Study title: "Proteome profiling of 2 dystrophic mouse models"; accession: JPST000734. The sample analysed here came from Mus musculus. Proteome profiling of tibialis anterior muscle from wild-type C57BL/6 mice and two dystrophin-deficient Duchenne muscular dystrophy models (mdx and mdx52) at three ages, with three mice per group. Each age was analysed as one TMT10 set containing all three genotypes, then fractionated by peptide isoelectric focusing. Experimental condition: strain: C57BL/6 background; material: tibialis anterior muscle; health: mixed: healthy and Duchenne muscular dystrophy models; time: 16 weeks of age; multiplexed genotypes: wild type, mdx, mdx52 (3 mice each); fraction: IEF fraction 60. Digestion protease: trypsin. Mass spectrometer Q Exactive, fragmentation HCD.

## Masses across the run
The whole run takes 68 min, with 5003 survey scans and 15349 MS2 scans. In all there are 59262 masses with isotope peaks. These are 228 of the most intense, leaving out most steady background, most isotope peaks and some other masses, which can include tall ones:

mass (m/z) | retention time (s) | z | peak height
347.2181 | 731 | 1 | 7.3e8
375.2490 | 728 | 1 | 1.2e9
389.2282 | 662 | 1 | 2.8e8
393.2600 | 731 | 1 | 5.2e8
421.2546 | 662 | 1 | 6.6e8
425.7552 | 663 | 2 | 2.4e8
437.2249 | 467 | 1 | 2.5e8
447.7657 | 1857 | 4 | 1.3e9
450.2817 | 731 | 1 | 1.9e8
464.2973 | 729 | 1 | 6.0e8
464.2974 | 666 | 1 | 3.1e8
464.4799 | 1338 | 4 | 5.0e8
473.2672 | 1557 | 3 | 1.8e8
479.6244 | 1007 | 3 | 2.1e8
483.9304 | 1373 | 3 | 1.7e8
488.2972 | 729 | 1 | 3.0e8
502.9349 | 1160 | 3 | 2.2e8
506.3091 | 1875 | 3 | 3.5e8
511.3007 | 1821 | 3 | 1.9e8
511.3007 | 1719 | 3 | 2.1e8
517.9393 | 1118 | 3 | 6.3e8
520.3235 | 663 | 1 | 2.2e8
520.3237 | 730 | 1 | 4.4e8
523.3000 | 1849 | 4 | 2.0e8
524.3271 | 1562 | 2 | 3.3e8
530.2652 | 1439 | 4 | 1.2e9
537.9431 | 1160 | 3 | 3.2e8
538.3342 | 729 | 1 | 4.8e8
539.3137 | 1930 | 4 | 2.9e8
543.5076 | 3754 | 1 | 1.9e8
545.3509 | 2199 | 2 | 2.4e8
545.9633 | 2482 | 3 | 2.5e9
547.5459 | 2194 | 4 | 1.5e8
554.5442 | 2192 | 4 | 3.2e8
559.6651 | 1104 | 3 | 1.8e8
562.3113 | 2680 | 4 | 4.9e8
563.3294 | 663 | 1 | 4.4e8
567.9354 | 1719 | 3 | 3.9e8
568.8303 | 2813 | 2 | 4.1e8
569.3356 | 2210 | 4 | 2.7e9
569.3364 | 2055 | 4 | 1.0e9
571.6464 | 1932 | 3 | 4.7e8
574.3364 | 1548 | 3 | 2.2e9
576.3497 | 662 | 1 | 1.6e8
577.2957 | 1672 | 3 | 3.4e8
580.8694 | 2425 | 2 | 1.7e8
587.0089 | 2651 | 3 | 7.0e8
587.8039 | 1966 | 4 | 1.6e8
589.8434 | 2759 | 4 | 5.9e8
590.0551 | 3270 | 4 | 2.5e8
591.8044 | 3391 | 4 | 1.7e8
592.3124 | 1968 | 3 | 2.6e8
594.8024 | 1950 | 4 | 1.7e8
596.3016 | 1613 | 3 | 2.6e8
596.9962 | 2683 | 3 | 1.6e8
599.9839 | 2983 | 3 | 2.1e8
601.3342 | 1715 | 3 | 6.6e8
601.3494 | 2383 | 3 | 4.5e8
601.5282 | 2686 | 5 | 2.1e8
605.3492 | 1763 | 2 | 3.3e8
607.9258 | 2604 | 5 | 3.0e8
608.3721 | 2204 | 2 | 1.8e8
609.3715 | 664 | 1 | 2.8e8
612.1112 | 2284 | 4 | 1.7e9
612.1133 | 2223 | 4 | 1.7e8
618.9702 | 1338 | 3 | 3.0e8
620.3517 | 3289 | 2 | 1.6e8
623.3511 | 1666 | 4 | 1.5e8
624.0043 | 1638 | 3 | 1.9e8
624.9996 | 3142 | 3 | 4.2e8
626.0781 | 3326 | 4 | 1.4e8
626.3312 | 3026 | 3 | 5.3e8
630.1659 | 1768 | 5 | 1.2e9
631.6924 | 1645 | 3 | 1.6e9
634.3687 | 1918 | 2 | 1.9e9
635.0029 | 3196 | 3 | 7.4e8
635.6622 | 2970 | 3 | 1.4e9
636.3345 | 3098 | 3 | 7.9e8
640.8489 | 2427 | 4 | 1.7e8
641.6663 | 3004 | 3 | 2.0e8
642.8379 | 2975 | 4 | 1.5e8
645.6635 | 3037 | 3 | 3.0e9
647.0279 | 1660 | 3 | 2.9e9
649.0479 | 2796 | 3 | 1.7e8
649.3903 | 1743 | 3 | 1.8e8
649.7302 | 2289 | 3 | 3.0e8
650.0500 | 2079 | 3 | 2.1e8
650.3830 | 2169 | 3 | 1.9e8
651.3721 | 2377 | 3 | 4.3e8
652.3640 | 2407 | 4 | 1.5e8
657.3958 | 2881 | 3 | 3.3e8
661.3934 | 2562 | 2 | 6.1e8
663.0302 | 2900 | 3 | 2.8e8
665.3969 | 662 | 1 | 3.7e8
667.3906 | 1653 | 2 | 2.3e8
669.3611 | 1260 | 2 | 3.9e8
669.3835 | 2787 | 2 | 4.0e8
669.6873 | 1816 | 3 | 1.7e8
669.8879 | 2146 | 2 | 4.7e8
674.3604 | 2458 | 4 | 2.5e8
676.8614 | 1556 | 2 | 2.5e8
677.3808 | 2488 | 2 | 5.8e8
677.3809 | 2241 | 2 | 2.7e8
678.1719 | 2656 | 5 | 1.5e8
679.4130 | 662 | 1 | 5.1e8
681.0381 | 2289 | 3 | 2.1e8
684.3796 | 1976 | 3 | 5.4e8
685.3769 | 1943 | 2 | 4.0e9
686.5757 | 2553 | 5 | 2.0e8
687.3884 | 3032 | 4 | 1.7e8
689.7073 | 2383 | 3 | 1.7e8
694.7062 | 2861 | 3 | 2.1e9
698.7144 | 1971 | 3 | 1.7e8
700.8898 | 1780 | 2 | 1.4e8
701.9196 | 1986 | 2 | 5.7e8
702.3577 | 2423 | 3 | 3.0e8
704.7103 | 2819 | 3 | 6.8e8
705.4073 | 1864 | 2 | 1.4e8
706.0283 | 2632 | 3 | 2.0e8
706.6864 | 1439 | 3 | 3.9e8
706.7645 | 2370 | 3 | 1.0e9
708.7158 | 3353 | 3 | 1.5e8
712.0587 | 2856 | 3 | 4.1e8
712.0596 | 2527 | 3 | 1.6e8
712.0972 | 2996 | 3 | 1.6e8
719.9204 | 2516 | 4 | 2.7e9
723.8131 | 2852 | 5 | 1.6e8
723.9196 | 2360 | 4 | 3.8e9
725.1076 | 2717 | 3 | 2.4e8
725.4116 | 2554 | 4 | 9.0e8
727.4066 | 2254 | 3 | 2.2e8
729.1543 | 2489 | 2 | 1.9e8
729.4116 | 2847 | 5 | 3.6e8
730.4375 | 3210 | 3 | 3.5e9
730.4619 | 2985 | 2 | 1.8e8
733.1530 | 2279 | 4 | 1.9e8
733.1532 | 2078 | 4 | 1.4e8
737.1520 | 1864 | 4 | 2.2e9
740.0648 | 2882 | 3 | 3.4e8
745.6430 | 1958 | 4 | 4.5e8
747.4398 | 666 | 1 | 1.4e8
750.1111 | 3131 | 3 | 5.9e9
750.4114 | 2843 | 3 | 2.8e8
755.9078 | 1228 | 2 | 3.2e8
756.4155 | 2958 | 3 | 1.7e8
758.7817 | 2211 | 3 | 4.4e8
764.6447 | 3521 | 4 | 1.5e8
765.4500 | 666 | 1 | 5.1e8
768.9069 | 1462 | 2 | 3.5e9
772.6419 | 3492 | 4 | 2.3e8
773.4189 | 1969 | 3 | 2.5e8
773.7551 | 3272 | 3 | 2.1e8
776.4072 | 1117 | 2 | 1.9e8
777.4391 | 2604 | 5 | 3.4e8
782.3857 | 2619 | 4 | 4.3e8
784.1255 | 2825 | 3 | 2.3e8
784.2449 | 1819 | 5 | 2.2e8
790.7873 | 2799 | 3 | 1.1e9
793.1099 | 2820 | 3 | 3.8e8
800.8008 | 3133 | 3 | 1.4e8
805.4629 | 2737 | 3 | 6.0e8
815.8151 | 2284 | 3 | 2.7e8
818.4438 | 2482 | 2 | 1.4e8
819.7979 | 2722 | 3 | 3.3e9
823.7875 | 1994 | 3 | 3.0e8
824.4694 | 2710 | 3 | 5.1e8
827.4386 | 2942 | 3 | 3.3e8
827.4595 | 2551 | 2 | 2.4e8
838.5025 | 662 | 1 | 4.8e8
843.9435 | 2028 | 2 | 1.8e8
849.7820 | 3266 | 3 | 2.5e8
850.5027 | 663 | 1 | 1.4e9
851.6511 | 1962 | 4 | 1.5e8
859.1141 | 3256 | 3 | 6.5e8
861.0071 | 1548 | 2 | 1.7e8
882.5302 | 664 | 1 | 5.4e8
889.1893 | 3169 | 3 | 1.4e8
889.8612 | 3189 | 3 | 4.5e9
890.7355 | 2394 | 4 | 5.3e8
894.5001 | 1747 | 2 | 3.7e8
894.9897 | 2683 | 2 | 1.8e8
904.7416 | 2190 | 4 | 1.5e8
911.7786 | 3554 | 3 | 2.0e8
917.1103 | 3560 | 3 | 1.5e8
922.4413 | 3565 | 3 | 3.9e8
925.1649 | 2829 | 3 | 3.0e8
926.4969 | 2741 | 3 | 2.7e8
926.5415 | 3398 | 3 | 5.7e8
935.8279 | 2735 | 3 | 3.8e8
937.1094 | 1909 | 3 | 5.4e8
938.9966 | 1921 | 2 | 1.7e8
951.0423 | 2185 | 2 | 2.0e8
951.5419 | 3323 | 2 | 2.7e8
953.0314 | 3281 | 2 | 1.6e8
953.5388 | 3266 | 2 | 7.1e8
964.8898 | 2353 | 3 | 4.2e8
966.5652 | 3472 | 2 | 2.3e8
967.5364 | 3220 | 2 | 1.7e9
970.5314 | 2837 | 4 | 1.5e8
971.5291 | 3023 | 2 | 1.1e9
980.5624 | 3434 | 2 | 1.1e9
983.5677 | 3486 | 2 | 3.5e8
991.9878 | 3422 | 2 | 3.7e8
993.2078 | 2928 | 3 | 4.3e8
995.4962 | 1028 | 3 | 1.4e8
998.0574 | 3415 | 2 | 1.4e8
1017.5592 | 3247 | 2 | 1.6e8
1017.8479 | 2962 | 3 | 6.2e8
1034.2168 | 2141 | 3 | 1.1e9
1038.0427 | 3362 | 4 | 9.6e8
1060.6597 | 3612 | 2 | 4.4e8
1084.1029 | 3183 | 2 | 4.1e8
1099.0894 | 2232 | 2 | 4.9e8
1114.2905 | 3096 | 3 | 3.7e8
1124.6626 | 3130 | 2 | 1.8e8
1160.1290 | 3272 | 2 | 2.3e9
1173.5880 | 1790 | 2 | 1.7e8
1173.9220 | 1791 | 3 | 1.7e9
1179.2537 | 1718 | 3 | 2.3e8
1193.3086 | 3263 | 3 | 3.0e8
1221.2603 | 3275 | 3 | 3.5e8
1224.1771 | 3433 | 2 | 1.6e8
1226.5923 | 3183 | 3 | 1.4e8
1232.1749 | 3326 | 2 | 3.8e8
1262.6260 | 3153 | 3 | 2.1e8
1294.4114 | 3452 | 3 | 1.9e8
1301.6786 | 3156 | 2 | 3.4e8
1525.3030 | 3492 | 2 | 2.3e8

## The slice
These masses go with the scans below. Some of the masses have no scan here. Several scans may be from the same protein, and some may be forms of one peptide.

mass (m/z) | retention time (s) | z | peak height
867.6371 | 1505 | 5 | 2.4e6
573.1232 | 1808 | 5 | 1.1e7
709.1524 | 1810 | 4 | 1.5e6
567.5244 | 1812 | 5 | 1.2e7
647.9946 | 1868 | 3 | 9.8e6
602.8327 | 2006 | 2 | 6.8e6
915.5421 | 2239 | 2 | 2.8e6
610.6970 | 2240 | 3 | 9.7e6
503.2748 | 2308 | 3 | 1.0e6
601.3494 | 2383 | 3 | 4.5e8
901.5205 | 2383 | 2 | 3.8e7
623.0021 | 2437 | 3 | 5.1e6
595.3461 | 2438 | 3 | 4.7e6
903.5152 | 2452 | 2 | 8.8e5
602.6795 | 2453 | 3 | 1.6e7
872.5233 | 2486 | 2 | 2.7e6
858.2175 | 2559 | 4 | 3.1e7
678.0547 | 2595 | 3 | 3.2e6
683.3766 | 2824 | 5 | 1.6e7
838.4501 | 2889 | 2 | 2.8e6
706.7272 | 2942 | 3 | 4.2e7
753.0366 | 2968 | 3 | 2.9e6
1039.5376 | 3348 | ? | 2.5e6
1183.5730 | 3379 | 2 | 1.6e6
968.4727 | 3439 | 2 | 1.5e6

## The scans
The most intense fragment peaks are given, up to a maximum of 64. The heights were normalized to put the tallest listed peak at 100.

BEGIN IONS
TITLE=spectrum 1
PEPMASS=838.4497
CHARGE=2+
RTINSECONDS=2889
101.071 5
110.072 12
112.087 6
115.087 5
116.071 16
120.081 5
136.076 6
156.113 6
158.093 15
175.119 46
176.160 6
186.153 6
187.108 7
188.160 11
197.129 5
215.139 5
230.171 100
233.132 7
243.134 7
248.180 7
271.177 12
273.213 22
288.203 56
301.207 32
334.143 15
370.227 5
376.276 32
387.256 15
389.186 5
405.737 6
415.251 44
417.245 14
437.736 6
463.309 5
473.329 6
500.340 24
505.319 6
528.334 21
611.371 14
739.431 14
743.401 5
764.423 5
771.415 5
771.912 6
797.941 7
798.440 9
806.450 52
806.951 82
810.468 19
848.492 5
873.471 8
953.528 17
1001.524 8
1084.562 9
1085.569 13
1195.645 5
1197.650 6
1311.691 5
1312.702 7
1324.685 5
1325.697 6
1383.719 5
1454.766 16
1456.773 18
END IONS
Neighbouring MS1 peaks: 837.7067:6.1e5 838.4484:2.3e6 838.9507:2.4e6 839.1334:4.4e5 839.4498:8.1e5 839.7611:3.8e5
Fragment ions: y1 175.119; y2 288.203; y3 417.245; y7 873.471; y8 1001.524; b1 301.207; b2 415.251; b3 528.334; y1-NH3 158.093; y2-NH3 271.177; y9-CH4SO 1084.562; y10-CH4SO 1197.650; y11-CH4SO 1311.691; b4-CH4SO 611.371; b5-CH4SO 739.431; b6-CH4SO 810.468; b7-CH4SO 953.528; a1 273.213; a2 387.256; a3 500.340; p-CH4SO(2+) 806.450; internal-LM[Oxidation]Q 389.186; imm Q 101.071; imm R-NH3 112.087; tag ion 230.171; p-CH4SO(2+) iso1 806.951; y9-CH4SO iso1 1085.569; y11-CH4SO iso1 1312.702
Best match: [TMT6plex]-ANLM[Oxidation]QAE[Methyl]IEELR 0.45; else [TMT6plex]-ANLM[Oxidation]QAEIE[Methyl]ELR 0.45

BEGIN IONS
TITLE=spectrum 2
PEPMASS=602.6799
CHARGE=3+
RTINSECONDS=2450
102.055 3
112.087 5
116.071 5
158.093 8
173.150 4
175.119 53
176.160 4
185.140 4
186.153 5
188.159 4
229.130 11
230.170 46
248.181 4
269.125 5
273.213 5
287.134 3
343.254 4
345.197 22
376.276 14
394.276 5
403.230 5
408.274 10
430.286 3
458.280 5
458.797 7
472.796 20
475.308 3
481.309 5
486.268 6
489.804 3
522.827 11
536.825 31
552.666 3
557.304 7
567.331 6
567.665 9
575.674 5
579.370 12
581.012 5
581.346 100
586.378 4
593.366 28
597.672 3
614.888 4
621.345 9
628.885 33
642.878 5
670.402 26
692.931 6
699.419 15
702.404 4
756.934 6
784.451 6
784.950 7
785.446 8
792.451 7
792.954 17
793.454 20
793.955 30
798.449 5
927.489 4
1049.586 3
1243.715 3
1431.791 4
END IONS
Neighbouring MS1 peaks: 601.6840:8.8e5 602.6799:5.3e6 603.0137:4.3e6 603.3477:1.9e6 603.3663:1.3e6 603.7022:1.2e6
Fragment ions: y1 175.119; y3 403.230; b1 345.197; b2 458.280; b3(2+) 408.274; b4(2+) 472.796; b5(2+) 536.825; b6(2+) 593.366; b7(2+) 628.885; b8(2+) 702.404; y1-NH3 158.093; y2-NH3 287.134; y4-CH4SO 486.268; y5-CH4SO 557.304; y7-CH4SO 798.449; y8-CH4SO 927.489; a2 430.286; p-CH4SO(3+) 581.346; imm E 102.055; imm R-NH3 112.087; tag ion 230.170
Best match: [TMT6plex]-DLK[TMT6plex]EQLAM[Oxidation]VER 0.99

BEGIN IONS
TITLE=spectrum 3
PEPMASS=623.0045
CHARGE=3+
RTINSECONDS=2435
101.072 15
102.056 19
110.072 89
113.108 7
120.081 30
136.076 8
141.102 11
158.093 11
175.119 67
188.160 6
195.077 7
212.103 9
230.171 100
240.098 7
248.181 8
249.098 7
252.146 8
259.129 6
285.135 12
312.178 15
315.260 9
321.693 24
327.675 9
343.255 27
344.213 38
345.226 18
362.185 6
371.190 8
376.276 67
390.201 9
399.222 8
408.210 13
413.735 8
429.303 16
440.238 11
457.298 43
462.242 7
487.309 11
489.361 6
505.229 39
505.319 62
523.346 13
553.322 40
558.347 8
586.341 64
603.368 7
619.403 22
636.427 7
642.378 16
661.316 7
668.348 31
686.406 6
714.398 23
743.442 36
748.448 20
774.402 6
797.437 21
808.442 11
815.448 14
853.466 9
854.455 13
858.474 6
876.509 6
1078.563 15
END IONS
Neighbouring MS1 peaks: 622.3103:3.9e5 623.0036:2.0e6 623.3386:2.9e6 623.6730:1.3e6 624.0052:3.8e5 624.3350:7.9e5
Fragment ions: y1 376.276; y2 505.319; y3 642.378; y3(2+) 321.693; b1 343.255; b3 619.403; b4 748.448; b5 876.509; b7 1078.563; y2-H2O 487.309; a1 315.260; internal-LEQ 371.190; imm Q 101.072; imm E 102.056; imm H 110.072; imm F 120.081; imm Y 136.076; tag ion 230.171
Best match: [TMT6plex]-LYLEQSDFHEK[TMT6plex] 0.99

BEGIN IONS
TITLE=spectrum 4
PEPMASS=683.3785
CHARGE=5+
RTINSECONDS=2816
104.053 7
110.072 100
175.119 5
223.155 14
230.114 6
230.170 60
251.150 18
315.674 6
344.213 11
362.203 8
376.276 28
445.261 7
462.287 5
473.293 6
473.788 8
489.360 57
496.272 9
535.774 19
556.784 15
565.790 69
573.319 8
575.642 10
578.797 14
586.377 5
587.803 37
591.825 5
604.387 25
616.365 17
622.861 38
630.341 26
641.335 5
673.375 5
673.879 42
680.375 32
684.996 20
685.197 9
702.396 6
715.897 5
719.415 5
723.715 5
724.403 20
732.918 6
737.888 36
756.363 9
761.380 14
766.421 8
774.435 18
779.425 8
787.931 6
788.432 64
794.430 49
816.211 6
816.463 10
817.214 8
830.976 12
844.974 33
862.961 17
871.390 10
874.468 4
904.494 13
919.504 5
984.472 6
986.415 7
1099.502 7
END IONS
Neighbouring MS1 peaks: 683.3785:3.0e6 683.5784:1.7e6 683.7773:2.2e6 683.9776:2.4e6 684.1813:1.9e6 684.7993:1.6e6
Fragment ions: y1 376.276; y2 489.360; y3 604.387; y4 719.415; y6 904.494; y9(2+) 622.861; y10(2+) 680.375; y11(2+) 737.888; y12(2+) 794.430; y13(2+) 862.961; y13(3+) 575.642; y14(2+) 919.504; b1 344.213; b2 445.261; b3 573.319; b4 630.341; b5 761.380; b6 874.468; b7(2+) 616.365; b8(2+) 673.879; b9(2+) 724.403; b10(2+) 788.432; b11(2+) 844.974; b15(3+) 723.715; y3-H2O 586.377; b10-H2O(2+) 779.425; internal-LH-CO 223.155; internal-TQ 230.114; internal-LH 251.150; internal-K[TMT6plex]D 473.293; internal-K[TMT6plex]DTQ 702.396; imm M 104.053; imm H 110.072; tag ion 230.170
Best match: [TMT6plex]-NTQGMLK[TMT6plex]DTQLHLDDALRGQDDLK[TMT6plex] 0.99

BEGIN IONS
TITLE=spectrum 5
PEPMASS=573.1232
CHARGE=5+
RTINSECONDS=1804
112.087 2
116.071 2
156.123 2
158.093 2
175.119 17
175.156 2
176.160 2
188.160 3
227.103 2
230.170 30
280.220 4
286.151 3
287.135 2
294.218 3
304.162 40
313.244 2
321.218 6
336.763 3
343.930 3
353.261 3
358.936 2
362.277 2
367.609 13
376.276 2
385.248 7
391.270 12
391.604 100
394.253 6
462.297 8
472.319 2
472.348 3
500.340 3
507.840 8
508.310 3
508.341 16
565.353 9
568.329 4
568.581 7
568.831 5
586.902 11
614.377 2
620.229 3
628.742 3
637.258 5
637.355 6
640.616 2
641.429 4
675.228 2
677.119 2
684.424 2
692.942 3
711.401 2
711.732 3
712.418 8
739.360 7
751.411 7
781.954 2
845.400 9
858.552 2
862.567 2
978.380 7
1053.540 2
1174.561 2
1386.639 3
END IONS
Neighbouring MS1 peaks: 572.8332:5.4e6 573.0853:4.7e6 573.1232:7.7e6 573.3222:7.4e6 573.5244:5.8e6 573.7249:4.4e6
Fragment ions: y1 175.119; y2 304.162; y4 637.258; y7 978.380; y10(2+) 739.360; y12(2+) 845.400; b1(2+) 294.218; b3(3+) 353.261; b4(2+) 586.902; b4(3+) 391.604; b6(2+) 692.942; b6(3+) 462.297; b9(3+) 628.742; y1-NH3 158.093; y2-H2O 286.151; y2-NH3 287.135; y4-NH3 620.229; b6-NH3(2+) 684.424; internal-PE 227.103; internal-AAK[TMT6plex] 500.340; internal-PEDW[Dioxidation]D 675.228; internal-PDAAK[TMT6plex] 712.418; imm R-NH3 112.087; tag ion 230.170
Best match: [TMT6plex]-K[TMT6plex]IK[TMT6plex]DPDAAK[TMT6plex]PEDW[Dioxidation]DER 0.90

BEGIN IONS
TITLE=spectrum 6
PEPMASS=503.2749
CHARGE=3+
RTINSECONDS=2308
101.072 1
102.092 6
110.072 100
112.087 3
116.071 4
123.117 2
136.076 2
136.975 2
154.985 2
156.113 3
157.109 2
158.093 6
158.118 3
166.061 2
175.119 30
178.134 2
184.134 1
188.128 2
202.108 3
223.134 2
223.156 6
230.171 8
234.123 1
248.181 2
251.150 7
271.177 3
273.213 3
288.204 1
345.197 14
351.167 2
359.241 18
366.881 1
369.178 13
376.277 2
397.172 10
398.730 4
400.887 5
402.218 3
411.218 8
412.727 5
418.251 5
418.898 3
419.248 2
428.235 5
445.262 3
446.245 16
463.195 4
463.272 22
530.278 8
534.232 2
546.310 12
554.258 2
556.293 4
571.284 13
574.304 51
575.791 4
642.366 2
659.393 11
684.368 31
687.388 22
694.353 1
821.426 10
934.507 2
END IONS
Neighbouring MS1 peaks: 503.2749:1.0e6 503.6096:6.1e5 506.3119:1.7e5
Fragment ions: y1 175.119; y2 288.204; y3 359.241; y5 571.284; y6 684.368; y7 821.426; y7(2+) 411.218; y8 934.507; b1 345.197; b2 446.245; b3 574.304; b4 687.388; b5(2+) 412.727; y1-H2O 157.109; y1-NH3 158.093; y2-NH3 271.177; y5-NH3 554.258; b2-H2O 428.235; b3-H2O 556.293; a2 418.251; a3 546.310; a4 659.393; internal-LH-CO 223.156; internal-LH 251.150; internal-LDD[Dehydrated]A 397.172; internal-HLDD[Dehydrated] 463.195; imm Q 101.072; imm H 110.072; imm R-NH3 112.087; tag ion 230.171
Best match: [TMT6plex]-DTQLHLDD[Dehydrated]ALR 0.50; else [TMT6plex]-DTQLHLD[Dehydrated]DALR 0.40

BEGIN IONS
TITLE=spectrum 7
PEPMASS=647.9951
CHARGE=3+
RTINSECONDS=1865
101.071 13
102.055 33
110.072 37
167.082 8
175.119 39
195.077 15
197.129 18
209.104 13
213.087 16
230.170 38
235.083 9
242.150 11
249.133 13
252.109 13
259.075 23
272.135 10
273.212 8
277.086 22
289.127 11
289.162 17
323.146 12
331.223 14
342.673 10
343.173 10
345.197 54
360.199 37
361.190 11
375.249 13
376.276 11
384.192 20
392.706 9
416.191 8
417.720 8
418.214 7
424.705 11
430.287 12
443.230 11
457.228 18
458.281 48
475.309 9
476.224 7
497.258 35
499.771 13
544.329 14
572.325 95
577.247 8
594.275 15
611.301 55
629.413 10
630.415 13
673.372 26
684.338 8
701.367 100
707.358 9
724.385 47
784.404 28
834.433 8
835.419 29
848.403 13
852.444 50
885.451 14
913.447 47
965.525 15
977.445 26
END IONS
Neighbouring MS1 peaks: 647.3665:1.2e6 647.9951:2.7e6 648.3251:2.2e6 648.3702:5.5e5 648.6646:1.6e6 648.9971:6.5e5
Fragment ions: y1 175.119; y2 289.162; y3 360.199; y4 497.258; y4(2+) 249.133; y5 611.301; y6 724.385; y7 852.444; y8 965.525; b1 345.197; b2 458.281; b3 572.325; b4 701.367; b5 848.403; b6 977.445; y2-NH3 272.135; y3-NH3 343.173; y5-NH3 594.275; y6-NH3 707.358; y7-NH3 835.419; y7-NH3(2+) 418.214; b4-NH3 684.338; b5-CH4SO 784.404; b6-CH4SO 913.447; a2 430.287; a3 544.329; a4 673.372; internal-HA 209.104; internal-IQ 242.150; internal-NH 252.109; internal-EM[Oxidation]-H2O 259.075; internal-EM[Oxidation] 277.086; internal-NHA 323.146; imm Q 101.071; imm E 102.055; imm H 110.072; tag ion 230.170
Best match: [TMT6plex]-DLNEM[Oxidation]EIQLNHANR 0.99

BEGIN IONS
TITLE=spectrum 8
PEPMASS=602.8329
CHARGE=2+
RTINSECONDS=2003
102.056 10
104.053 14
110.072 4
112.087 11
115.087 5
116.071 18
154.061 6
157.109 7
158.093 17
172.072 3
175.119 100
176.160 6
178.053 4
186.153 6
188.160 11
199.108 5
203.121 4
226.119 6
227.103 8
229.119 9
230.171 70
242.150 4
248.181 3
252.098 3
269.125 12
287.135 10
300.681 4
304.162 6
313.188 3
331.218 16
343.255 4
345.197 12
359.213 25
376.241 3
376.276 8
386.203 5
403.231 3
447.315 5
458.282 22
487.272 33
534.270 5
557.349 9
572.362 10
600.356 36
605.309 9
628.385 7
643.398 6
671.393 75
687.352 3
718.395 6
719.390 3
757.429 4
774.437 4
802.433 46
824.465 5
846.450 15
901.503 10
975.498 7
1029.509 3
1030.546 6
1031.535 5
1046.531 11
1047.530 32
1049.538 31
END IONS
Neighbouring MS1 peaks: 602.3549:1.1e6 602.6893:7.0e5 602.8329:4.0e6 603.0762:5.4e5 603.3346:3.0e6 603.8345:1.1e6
Fragment ions: y1 175.119; y2 304.162; y3 403.231; y4 534.270; y5 605.309; y6 718.395; y7 846.450; b1 359.213; b2 487.272; b3 600.356; b4 671.393; b5 802.433; b6 901.503; b7 1030.546; y1-H2O 157.109; y1-NH3 158.093; y2-NH3 287.135; y3-NH3 386.203; a1 331.218; a3 572.362; a4 643.398; a5 774.437; internal-VE 229.119; internal-QL 242.150; internal-QLA 313.188; imm E 102.056; imm M 104.053; imm R-NH3 112.087; tag ion 230.171
Best match: [TMT6plex]-EQLAMVER 0.99

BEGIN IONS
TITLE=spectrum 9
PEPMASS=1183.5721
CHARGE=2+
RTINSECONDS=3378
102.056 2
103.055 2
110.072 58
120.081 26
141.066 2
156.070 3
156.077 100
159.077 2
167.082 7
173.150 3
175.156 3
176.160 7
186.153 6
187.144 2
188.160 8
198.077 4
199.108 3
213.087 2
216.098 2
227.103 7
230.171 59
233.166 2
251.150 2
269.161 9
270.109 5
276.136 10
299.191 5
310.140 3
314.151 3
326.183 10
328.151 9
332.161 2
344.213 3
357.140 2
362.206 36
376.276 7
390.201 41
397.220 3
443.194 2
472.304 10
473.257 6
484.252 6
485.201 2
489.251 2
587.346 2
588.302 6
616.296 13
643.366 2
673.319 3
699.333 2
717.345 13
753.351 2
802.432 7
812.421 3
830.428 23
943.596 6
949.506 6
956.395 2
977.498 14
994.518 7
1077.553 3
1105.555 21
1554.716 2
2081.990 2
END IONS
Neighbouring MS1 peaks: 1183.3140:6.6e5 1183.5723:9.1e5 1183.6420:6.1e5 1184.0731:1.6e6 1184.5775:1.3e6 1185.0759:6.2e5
Fragment ions: y1 156.077; y2 269.161; y3 326.183; y4 397.220; y5 484.252; b1 390.201; b3 616.296; b4 717.345; b5 830.428; b6 977.498; b7 1105.555; y2-H2O 251.150; y8-CH4SO 753.351; b4-H2O 699.333; b5-H2O 812.421; a1 362.206; a3 588.302; a5 802.432; a6 949.506; internal-SA-H2O 141.066; internal-SA 159.077; internal-PE-CO 199.108; internal-SAG 216.098; internal-PE 227.103; internal-FQ 276.136; internal-PET-H2O 310.140; internal-PSF-H2O 314.151; internal-PET 328.151; internal-PSF 332.161; imm E 102.056; imm H 110.072; imm F 120.081; tag ion 230.171
Best match: [TMT6plex]-C[Carbamidomethyl]PETLFQPSFIGM[Oxidation]ESAGIH 0.95; else [TMT6plex]-C[Carbamidomethyl]PETLFQP[Oxidation]SFIGMESAGIH 0.05

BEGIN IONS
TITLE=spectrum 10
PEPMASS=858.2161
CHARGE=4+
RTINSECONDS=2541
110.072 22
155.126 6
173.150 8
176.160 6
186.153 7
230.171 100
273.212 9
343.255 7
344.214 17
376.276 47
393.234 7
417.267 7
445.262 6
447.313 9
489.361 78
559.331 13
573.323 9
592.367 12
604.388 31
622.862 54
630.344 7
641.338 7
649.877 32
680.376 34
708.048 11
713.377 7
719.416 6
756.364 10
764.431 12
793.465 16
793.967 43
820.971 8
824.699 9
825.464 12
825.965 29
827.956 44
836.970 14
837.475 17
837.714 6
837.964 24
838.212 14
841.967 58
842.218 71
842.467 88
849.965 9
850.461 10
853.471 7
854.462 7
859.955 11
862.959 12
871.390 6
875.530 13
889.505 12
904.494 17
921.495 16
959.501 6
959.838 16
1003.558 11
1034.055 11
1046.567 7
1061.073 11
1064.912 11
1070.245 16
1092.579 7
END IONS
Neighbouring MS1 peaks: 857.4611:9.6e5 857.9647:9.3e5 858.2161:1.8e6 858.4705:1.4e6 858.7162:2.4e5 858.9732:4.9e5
Fragment ions: y1 376.276; y2 489.361; y3 604.388; y4 719.416; y6 904.494; y9(2+) 622.862; y10(2+) 680.376; y13(2+) 862.959; y16(2+) 1034.055; b1 344.214; b2 445.262; b3 573.323; b4 630.344; b12(2+) 921.495; b5-CH4SO 713.377; a2 417.267; p-CH4SO(4+) 841.967; p-H2O(4+) 853.471; imm H 110.072; tag ion 230.171; p-CH4SO(4+) iso1 842.218; p-CH4SO(4+) iso2 842.467
Best match: [TMT6plex]-NTQGM[Oxidation]LK[TMT6plex]DTQLHLDDALRGQDDLK[TMT6plex] selected as M+1 0.99

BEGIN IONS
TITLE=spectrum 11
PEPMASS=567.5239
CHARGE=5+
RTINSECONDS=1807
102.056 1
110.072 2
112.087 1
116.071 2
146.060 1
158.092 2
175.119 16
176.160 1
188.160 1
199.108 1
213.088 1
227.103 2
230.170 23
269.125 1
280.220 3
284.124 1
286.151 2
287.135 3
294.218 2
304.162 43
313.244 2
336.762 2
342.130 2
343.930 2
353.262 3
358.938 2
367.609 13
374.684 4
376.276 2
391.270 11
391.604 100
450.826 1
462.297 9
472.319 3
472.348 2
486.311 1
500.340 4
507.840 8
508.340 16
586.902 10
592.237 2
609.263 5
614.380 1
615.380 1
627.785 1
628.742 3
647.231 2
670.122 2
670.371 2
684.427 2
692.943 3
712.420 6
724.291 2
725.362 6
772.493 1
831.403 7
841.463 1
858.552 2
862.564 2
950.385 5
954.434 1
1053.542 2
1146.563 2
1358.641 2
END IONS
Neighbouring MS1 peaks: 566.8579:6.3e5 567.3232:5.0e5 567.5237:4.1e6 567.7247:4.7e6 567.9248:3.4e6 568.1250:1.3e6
Relative to scan 5, this peptide measures about 28.00 Da lighter. Recurring here: scan 5's b3(3+), b4(2+), b4(3+), b6(2+), b6(3+), b9(3+), y1 and y2. Shifted by that mass, divided by the ion's charge: scan 5's y4 to 609.263, y7 to 950.385, y10(2+) to 725.362, y12(2+) to 831.403.
Fragment ions: y1 175.119; y2 304.162; y4 609.263; y5 724.291; y7 950.385; y10(2+) 725.362; y12(2+) 831.403; b1(2+) 294.218; b3(3+) 353.262; b4(2+) 586.902; b4(3+) 391.604; b6(2+) 692.943; b6(3+) 462.297; b9(3+) 628.742; y1-NH3 158.092; y2-H2O 286.151; y2-NH3 287.135; y4-NH3 592.237; b6-NH3(2+) 684.427; internal-PE-CO 199.108; internal-DP 213.088; internal-PE 227.103; internal-PDA 284.124; internal-PED 342.130; internal-AAK[TMT6plex] 500.340; internal-PEDW[Trp->Kynurenin]D 647.231; internal-PDAAK[TMT6plex] 712.420; imm E 102.056; imm R-NH3 112.087; tag ion 230.170
Best match: [TMT6plex]-K[TMT6plex]IK[TMT6plex]DPDAAK[TMT6plex]PEDW[Trp->Kynurenin]DER 0.90

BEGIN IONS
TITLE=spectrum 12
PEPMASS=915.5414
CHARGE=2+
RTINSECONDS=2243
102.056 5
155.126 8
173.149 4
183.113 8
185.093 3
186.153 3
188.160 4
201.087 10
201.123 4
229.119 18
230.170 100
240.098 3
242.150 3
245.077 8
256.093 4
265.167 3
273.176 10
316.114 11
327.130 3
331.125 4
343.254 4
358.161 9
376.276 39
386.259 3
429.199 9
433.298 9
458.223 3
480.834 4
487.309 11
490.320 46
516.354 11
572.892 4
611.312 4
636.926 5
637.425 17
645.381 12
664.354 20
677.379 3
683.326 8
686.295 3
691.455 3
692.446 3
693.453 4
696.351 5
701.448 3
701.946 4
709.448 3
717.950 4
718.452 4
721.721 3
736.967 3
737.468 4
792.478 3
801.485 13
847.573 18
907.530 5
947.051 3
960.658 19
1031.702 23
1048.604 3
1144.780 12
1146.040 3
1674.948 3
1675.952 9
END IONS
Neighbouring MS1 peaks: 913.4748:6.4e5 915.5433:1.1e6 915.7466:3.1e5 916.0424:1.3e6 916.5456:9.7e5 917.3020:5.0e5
Fragment ions: y1 376.276; y2 433.298; y3 490.320; y4 847.573; y5 960.658; y6 1031.702; y6(2+) 516.354; y7 1144.780; y7(2+) 572.892; y8(2+) 636.926; y9(2+) 701.448; y10(2+) 736.967; y11(2+) 801.485; b2 229.119; b3 358.161; b4 429.199; b6 686.295; y9-H2O(2+) 692.446; y11-H2O(2+) 792.478; a2 201.123; internal-EA 201.087; internal-QL 242.150; internal-DE 245.077; internal-DEA 316.114; imm E 102.056; tag ion 230.170; y9(2+) iso1 701.946; y10(2+) iso1 737.468
Best match: LDEAEQLALK[TMT6plex]GGK[TMT6plex] 0.50; else LDEAEQIALK[TMT6plex]GGK[TMT6plex] 0.50

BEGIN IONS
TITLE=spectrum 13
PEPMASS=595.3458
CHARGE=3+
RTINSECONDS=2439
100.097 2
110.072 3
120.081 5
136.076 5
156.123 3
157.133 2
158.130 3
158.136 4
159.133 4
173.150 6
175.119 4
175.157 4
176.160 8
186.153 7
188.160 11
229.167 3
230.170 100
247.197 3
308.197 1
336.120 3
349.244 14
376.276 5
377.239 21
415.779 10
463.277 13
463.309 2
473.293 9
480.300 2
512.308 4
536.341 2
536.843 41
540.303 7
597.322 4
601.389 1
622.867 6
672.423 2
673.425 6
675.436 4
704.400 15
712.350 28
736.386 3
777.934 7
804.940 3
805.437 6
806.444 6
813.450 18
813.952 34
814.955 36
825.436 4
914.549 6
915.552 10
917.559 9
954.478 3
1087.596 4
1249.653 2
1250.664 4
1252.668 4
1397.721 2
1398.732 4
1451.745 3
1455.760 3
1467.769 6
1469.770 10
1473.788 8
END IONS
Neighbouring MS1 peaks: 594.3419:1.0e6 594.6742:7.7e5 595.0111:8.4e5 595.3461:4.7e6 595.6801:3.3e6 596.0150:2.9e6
Fragment ions: y1 376.276; y2 473.293; y3(2+) 415.779; y4(2+) 480.300; y5(2+) 536.843; y7(2+) 622.867; y8(2+) 704.400; b1 377.239; b2 540.303; b3 597.322; b4 712.350; b5 825.436; b6 954.478; a1 349.244; a2 512.308; internal-YGD 336.120; imm F 120.081; imm Y 136.076; tag ion 230.170
Best match: [TMT6plex]-FYGDLEK[TMT6plex]D[Dehydrated]K[TMT6plex] 0.90

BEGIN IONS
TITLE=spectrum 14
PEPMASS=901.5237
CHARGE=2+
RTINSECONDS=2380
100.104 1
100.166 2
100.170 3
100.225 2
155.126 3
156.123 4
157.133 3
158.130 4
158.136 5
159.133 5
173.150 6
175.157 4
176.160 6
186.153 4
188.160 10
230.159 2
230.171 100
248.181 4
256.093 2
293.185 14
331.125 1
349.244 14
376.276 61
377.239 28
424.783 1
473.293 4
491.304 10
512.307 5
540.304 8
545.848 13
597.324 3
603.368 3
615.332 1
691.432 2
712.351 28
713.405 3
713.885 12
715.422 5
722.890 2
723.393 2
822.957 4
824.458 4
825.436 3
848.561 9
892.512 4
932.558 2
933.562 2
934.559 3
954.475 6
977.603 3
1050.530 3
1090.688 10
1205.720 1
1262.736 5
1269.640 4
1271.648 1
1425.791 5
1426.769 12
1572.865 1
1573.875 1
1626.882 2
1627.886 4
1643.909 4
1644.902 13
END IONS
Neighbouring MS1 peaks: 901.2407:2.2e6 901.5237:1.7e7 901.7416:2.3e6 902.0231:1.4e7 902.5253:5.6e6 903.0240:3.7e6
Relative to scan 13, the neutral mass is about 18.02 Da heavier. Recurring here: scan 13's b1, b2, b3, b4, b5, b6 and y1. Moved by the same mass, divided by the ion's charge: scan 13's y2 to 491.304, y5(2+) to 545.848, y8(2+) to 713.405.
Fragment ions: y1 376.276; y2 491.304; y3 848.561; y4 977.603; y5 1090.688; y5(2+) 545.848; y6 1205.720; y7 1262.736; y8 1425.791; y8(2+) 713.405; b1 377.239; b2 540.304; b3 597.324; b4 712.351; b5 825.436; b6 954.475; b8 1426.769; b8(2+) 713.885; y2-H2O 473.293; a1 349.244; a2 512.307; p-H2O(2+) 892.512; internal-DLEK[TMT6plex] 715.422; tag ion 230.171
Best match: [TMT6plex]-FYGDLEK[TMT6plex]DK[TMT6plex] 0.99

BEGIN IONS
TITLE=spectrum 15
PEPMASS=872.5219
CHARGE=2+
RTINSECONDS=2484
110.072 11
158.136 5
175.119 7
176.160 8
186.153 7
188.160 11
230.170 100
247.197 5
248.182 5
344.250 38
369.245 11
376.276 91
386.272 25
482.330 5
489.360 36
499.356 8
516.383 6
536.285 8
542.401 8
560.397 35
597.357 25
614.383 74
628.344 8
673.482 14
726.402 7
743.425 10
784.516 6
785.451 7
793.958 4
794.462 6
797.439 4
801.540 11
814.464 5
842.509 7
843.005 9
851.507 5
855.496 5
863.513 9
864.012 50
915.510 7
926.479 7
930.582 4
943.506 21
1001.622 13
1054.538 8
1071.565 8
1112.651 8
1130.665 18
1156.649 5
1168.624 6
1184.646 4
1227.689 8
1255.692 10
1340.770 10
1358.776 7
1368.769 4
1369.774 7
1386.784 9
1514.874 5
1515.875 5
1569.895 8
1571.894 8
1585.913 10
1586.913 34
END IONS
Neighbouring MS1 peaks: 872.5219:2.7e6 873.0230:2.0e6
Fragment ions: y1 376.276; y2 489.360; y3 560.397; y4 673.482; y5 801.540; y6 930.582; y7 1001.622; y8 1130.665; y10 1358.776; b1 386.272; b2 499.356; b3 614.383; b4 743.425; b5 814.464; b6 943.506; b7 1071.565; b7(2+) 536.285; b8 1184.646; b9 1255.692; b9(2+) 628.344; b10 1368.769; y5-NH3 784.516; y8-H2O 1112.651; y9-H2O 1227.689; y10-H2O 1340.770; b2-NH3 482.330; b3-NH3 597.357; b4-NH3 726.402; b5-NH3 797.439; b6-NH3 926.479; b7-NH3 1054.538; a6 915.510; a8 1156.649; p-H2O(2+) 863.513; p-NH3(2+) 864.012; tag ion 230.170; b10 iso1 1369.774
Best match: [TMT6plex]-RLDEAEQLALK[TMT6plex] 0.50; else [TMT6plex]-RLDEAEQIALK[TMT6plex] 0.50

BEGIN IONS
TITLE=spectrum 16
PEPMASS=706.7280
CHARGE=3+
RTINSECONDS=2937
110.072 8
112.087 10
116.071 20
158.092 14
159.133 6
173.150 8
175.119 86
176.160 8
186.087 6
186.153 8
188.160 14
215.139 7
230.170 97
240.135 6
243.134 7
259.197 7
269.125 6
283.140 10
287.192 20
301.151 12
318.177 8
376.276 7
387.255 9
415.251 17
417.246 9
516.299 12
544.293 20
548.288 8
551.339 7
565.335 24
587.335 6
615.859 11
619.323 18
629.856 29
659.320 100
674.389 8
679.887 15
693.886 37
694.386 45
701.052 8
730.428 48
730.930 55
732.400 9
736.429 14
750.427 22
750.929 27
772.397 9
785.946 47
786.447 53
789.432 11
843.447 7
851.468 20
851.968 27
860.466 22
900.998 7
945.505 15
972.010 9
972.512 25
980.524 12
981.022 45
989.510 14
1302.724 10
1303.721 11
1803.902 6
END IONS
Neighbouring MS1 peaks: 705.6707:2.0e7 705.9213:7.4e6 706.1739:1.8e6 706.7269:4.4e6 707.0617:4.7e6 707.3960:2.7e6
Fragment ions: none
Best match: unassigned

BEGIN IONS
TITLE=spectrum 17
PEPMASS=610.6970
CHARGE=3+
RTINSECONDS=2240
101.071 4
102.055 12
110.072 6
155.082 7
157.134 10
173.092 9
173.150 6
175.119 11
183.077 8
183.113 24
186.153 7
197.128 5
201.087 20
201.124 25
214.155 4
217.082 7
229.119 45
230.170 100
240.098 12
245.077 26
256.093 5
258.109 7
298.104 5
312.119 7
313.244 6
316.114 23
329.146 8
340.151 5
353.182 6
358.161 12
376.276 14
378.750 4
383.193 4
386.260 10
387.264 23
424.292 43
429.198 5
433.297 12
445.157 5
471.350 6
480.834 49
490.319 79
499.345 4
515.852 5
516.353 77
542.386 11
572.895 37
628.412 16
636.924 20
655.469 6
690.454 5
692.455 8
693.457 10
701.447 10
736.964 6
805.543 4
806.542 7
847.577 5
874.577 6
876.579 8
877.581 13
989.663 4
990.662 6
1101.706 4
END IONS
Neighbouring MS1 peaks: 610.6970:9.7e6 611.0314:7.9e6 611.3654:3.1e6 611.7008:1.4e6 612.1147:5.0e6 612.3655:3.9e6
Fragment ions: y1 376.276; y2 433.297; y3 490.319; y4 847.577; y4(2+) 424.292; y5(2+) 480.834; y6(2+) 516.353; y7(2+) 572.895; y8(2+) 636.924; y9(2+) 701.447; y10(2+) 736.964; b2 229.119; b3 358.161; b4 429.198; y8-NH3(2+) 628.412; b3-H2O 340.151; a2 201.124; internal-EA-CO 173.092; internal-EA-H2O 183.077; internal-EA 201.087; internal-DE-CO 217.082; internal-EQ-H2O 240.098; internal-DE 245.077; internal-EQ 258.109; internal-DEA-H2O 298.104; internal-DEA 316.114; internal-AEQ 329.146; internal-DEAE 445.157; internal-LK[TMT6plex] 471.350; internal-ALK[TMT6plex] 542.386; internal-LALK[TMT6plex] 655.469; imm Q 101.071; imm E 102.055; tag ion 230.170
Best match: LDEAEQLALK[TMT6plex]GGK[TMT6plex] 0.50; else LDEAEQIALK[TMT6plex]GGK[TMT6plex] 0.50

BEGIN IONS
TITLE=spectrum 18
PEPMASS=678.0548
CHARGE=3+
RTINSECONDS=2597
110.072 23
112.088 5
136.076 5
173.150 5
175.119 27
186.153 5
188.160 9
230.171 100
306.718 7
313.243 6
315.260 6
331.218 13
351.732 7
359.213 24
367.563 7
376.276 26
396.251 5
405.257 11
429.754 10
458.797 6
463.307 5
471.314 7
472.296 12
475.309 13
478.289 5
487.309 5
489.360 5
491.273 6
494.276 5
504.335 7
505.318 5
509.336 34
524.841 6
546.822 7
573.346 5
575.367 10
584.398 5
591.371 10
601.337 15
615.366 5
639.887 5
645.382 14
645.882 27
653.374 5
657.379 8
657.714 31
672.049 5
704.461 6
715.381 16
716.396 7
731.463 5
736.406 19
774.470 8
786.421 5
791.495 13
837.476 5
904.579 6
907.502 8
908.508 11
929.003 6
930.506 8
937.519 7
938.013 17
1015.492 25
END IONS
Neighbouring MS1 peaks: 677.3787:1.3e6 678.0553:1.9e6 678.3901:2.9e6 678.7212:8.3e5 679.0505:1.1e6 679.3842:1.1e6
Fragment ions: y1 175.119; y4 704.461; y5 791.495; y5(2+) 396.251; y6 904.579; y7(2+) 509.336; y13(2+) 837.476; b1 359.213; b2 472.296; b3 601.337; b4 715.381; b5 786.421; b7 1015.492; y5-NH3 774.470; a1 331.218; a3 573.346; p-H2O(3+) 672.049; imm R-NH3 112.088; tag ion 230.171
Best match: [TMT6plex]-ELENANDLLSATK[TMT6plex]R 0.99

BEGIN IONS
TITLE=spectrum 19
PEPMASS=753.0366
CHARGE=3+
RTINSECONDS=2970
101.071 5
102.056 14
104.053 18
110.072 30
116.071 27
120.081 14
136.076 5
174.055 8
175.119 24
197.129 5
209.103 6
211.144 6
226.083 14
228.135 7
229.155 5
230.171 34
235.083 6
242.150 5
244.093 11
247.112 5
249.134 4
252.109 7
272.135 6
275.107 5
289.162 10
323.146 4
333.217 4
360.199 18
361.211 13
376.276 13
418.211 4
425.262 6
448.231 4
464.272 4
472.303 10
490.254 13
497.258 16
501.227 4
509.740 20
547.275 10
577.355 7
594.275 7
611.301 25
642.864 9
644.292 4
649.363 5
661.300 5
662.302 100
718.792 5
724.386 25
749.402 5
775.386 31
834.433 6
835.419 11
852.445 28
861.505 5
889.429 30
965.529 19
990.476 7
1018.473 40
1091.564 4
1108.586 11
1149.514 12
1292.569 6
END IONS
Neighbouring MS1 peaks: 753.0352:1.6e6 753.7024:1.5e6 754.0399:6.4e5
Relative to scan 7, the neutral mass is about 315.12 Da heavier. Shared peaks include scan 7's y2, y3, y4, y4(2+), y5, y6, y7 and y8. Shifted by that mass: scan 7's b6 to 1292.569 (b9 here).
Fragment ions: y1 175.119; y2 289.162; y3 360.199; y4 497.258; y4(2+) 249.134; y5 611.301; y6 724.386; y7 852.445; y8 965.529; y9 1108.586; b1 361.211; b2 490.254; b3 547.275; b4 662.302; b5 775.386; b6 889.429; b7 1018.473; b8 1149.514; b9 1292.569; y2-NH3 272.135; y5-NH3 594.275; y7-NH3 835.419; y7-NH3(2+) 418.211; y9-NH3 1091.564; b4-H2O 644.292; a1 333.217; a7 990.476; internal-HA 209.103; internal-NE-H2O 226.083; internal-LN 228.135; internal-IQ 242.150; internal-NE 244.093; internal-ME[Methyl]-CO 247.112; internal-NH 252.109; internal-ME[Methyl] 275.107; internal-NHA 323.146; imm Q 101.071; imm E 102.056; imm M 104.053; imm H 110.072; tag ion 230.171
Best match: [TMT6plex]-MEGDLNEME[Methyl]IQLNHANR 0.90

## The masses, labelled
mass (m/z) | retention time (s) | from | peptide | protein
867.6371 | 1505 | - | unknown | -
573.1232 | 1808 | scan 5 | [TMT6plex]-K[TMT6plex]IK[TMT6plex]DPDAAK[TMT6plex]PEDW[Dioxidation]DER | Calr
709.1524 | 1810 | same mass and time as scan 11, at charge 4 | [TMT6plex]-K[TMT6plex]IK[TMT6plex]DPDAAK[TMT6plex]PEDW[Trp->Kynurenin]DER | Calr
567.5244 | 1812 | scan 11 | [TMT6plex]-K[TMT6plex]IK[TMT6plex]DPDAAK[TMT6plex]PEDW[Trp->Kynurenin]DER | Calr
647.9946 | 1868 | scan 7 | [TMT6plex]-DLNEM[Oxidation]EIQLNHANR | Myh4 (or a close relative)
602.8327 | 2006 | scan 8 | [TMT6plex]-EQLAMVER | Myh4 (or a close relative)
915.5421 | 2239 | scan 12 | LDEAEQLALK[TMT6plex]GGK[TMT6plex] (I or L uncertain) | Myh4 (or a close relative)
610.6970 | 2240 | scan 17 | LDEAEQLALK[TMT6plex]GGK[TMT6plex] (I or L uncertain) | Myh4 (or a close relative)
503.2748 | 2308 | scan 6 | [TMT6plex]-DTQLHLDD[Dehydrated]ALR (site uncertain) | Myh4 (or a close relative)
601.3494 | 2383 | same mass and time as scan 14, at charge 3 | [TMT6plex]-FYGDLEK[TMT6plex]DK[TMT6plex] | Calr
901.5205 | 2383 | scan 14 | [TMT6plex]-FYGDLEK[TMT6plex]DK[TMT6plex] | Calr
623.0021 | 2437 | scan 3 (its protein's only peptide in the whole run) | [TMT6plex]-LYLEQSDFHEK[TMT6plex] | Tubgcp5 (rests on one peptide)
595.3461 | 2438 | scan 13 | [TMT6plex]-FYGDLEK[TMT6plex]D[Dehydrated]K[TMT6plex] | Calr
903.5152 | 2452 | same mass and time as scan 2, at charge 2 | [TMT6plex]-DLK[TMT6plex]EQLAM[Oxidation]VER | Myh4 (or a close relative)
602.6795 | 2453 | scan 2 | [TMT6plex]-DLK[TMT6plex]EQLAM[Oxidation]VER | Myh4 (or a close relative)
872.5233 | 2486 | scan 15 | [TMT6plex]-RLDEAEQLALK[TMT6plex] (I or L uncertain) | Myh4 (or a close relative)
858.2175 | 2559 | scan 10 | [TMT6plex]-NTQGM[Oxidation]LK[TMT6plex]DTQLHLDDALRGQDDLK[TMT6plex] selected as M+1 | Myh4
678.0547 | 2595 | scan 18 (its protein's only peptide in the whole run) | [TMT6plex]-ELENANDLLSATK[TMT6plex]R | Tpr (rests on one peptide)
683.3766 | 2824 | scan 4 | [TMT6plex]-NTQGMLK[TMT6plex]DTQLHLDDALRGQDDLK[TMT6plex] | Myh4
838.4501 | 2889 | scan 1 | [TMT6plex]-ANLM[Oxidation]QAE[Methyl]IEELR (site uncertain) | Myh4
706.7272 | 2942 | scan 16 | unknown | -
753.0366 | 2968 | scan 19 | [TMT6plex]-MEGDLNEME[Methyl]IQLNHANR | Myh4 (or a close relative)
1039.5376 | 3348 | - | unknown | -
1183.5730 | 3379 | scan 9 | [TMT6plex]-C[Carbamidomethyl]PETLFQPSFIGM[Oxidation]ESAGIH (site uncertain) | Acta1 (or a close relative)
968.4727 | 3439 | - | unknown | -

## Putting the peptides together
- Scans 1, 2, 4, 6, 7, 8, 10, 12, 15, 17 and 19: 9 peptides of Myosin-4 (Myh4, Q5SX39). These scans cover residues 1622-1638, 1649-1680, 1682-1693 and 1800-1813 of its 1939 residues. 7 of the peptides could also come from a close relative.
- Scans 5, 11, 13 and 14: 2 peptides of Calreticulin (Calr, P14211). These scans cover residues 56-64 and 207-222 of its 416 residues.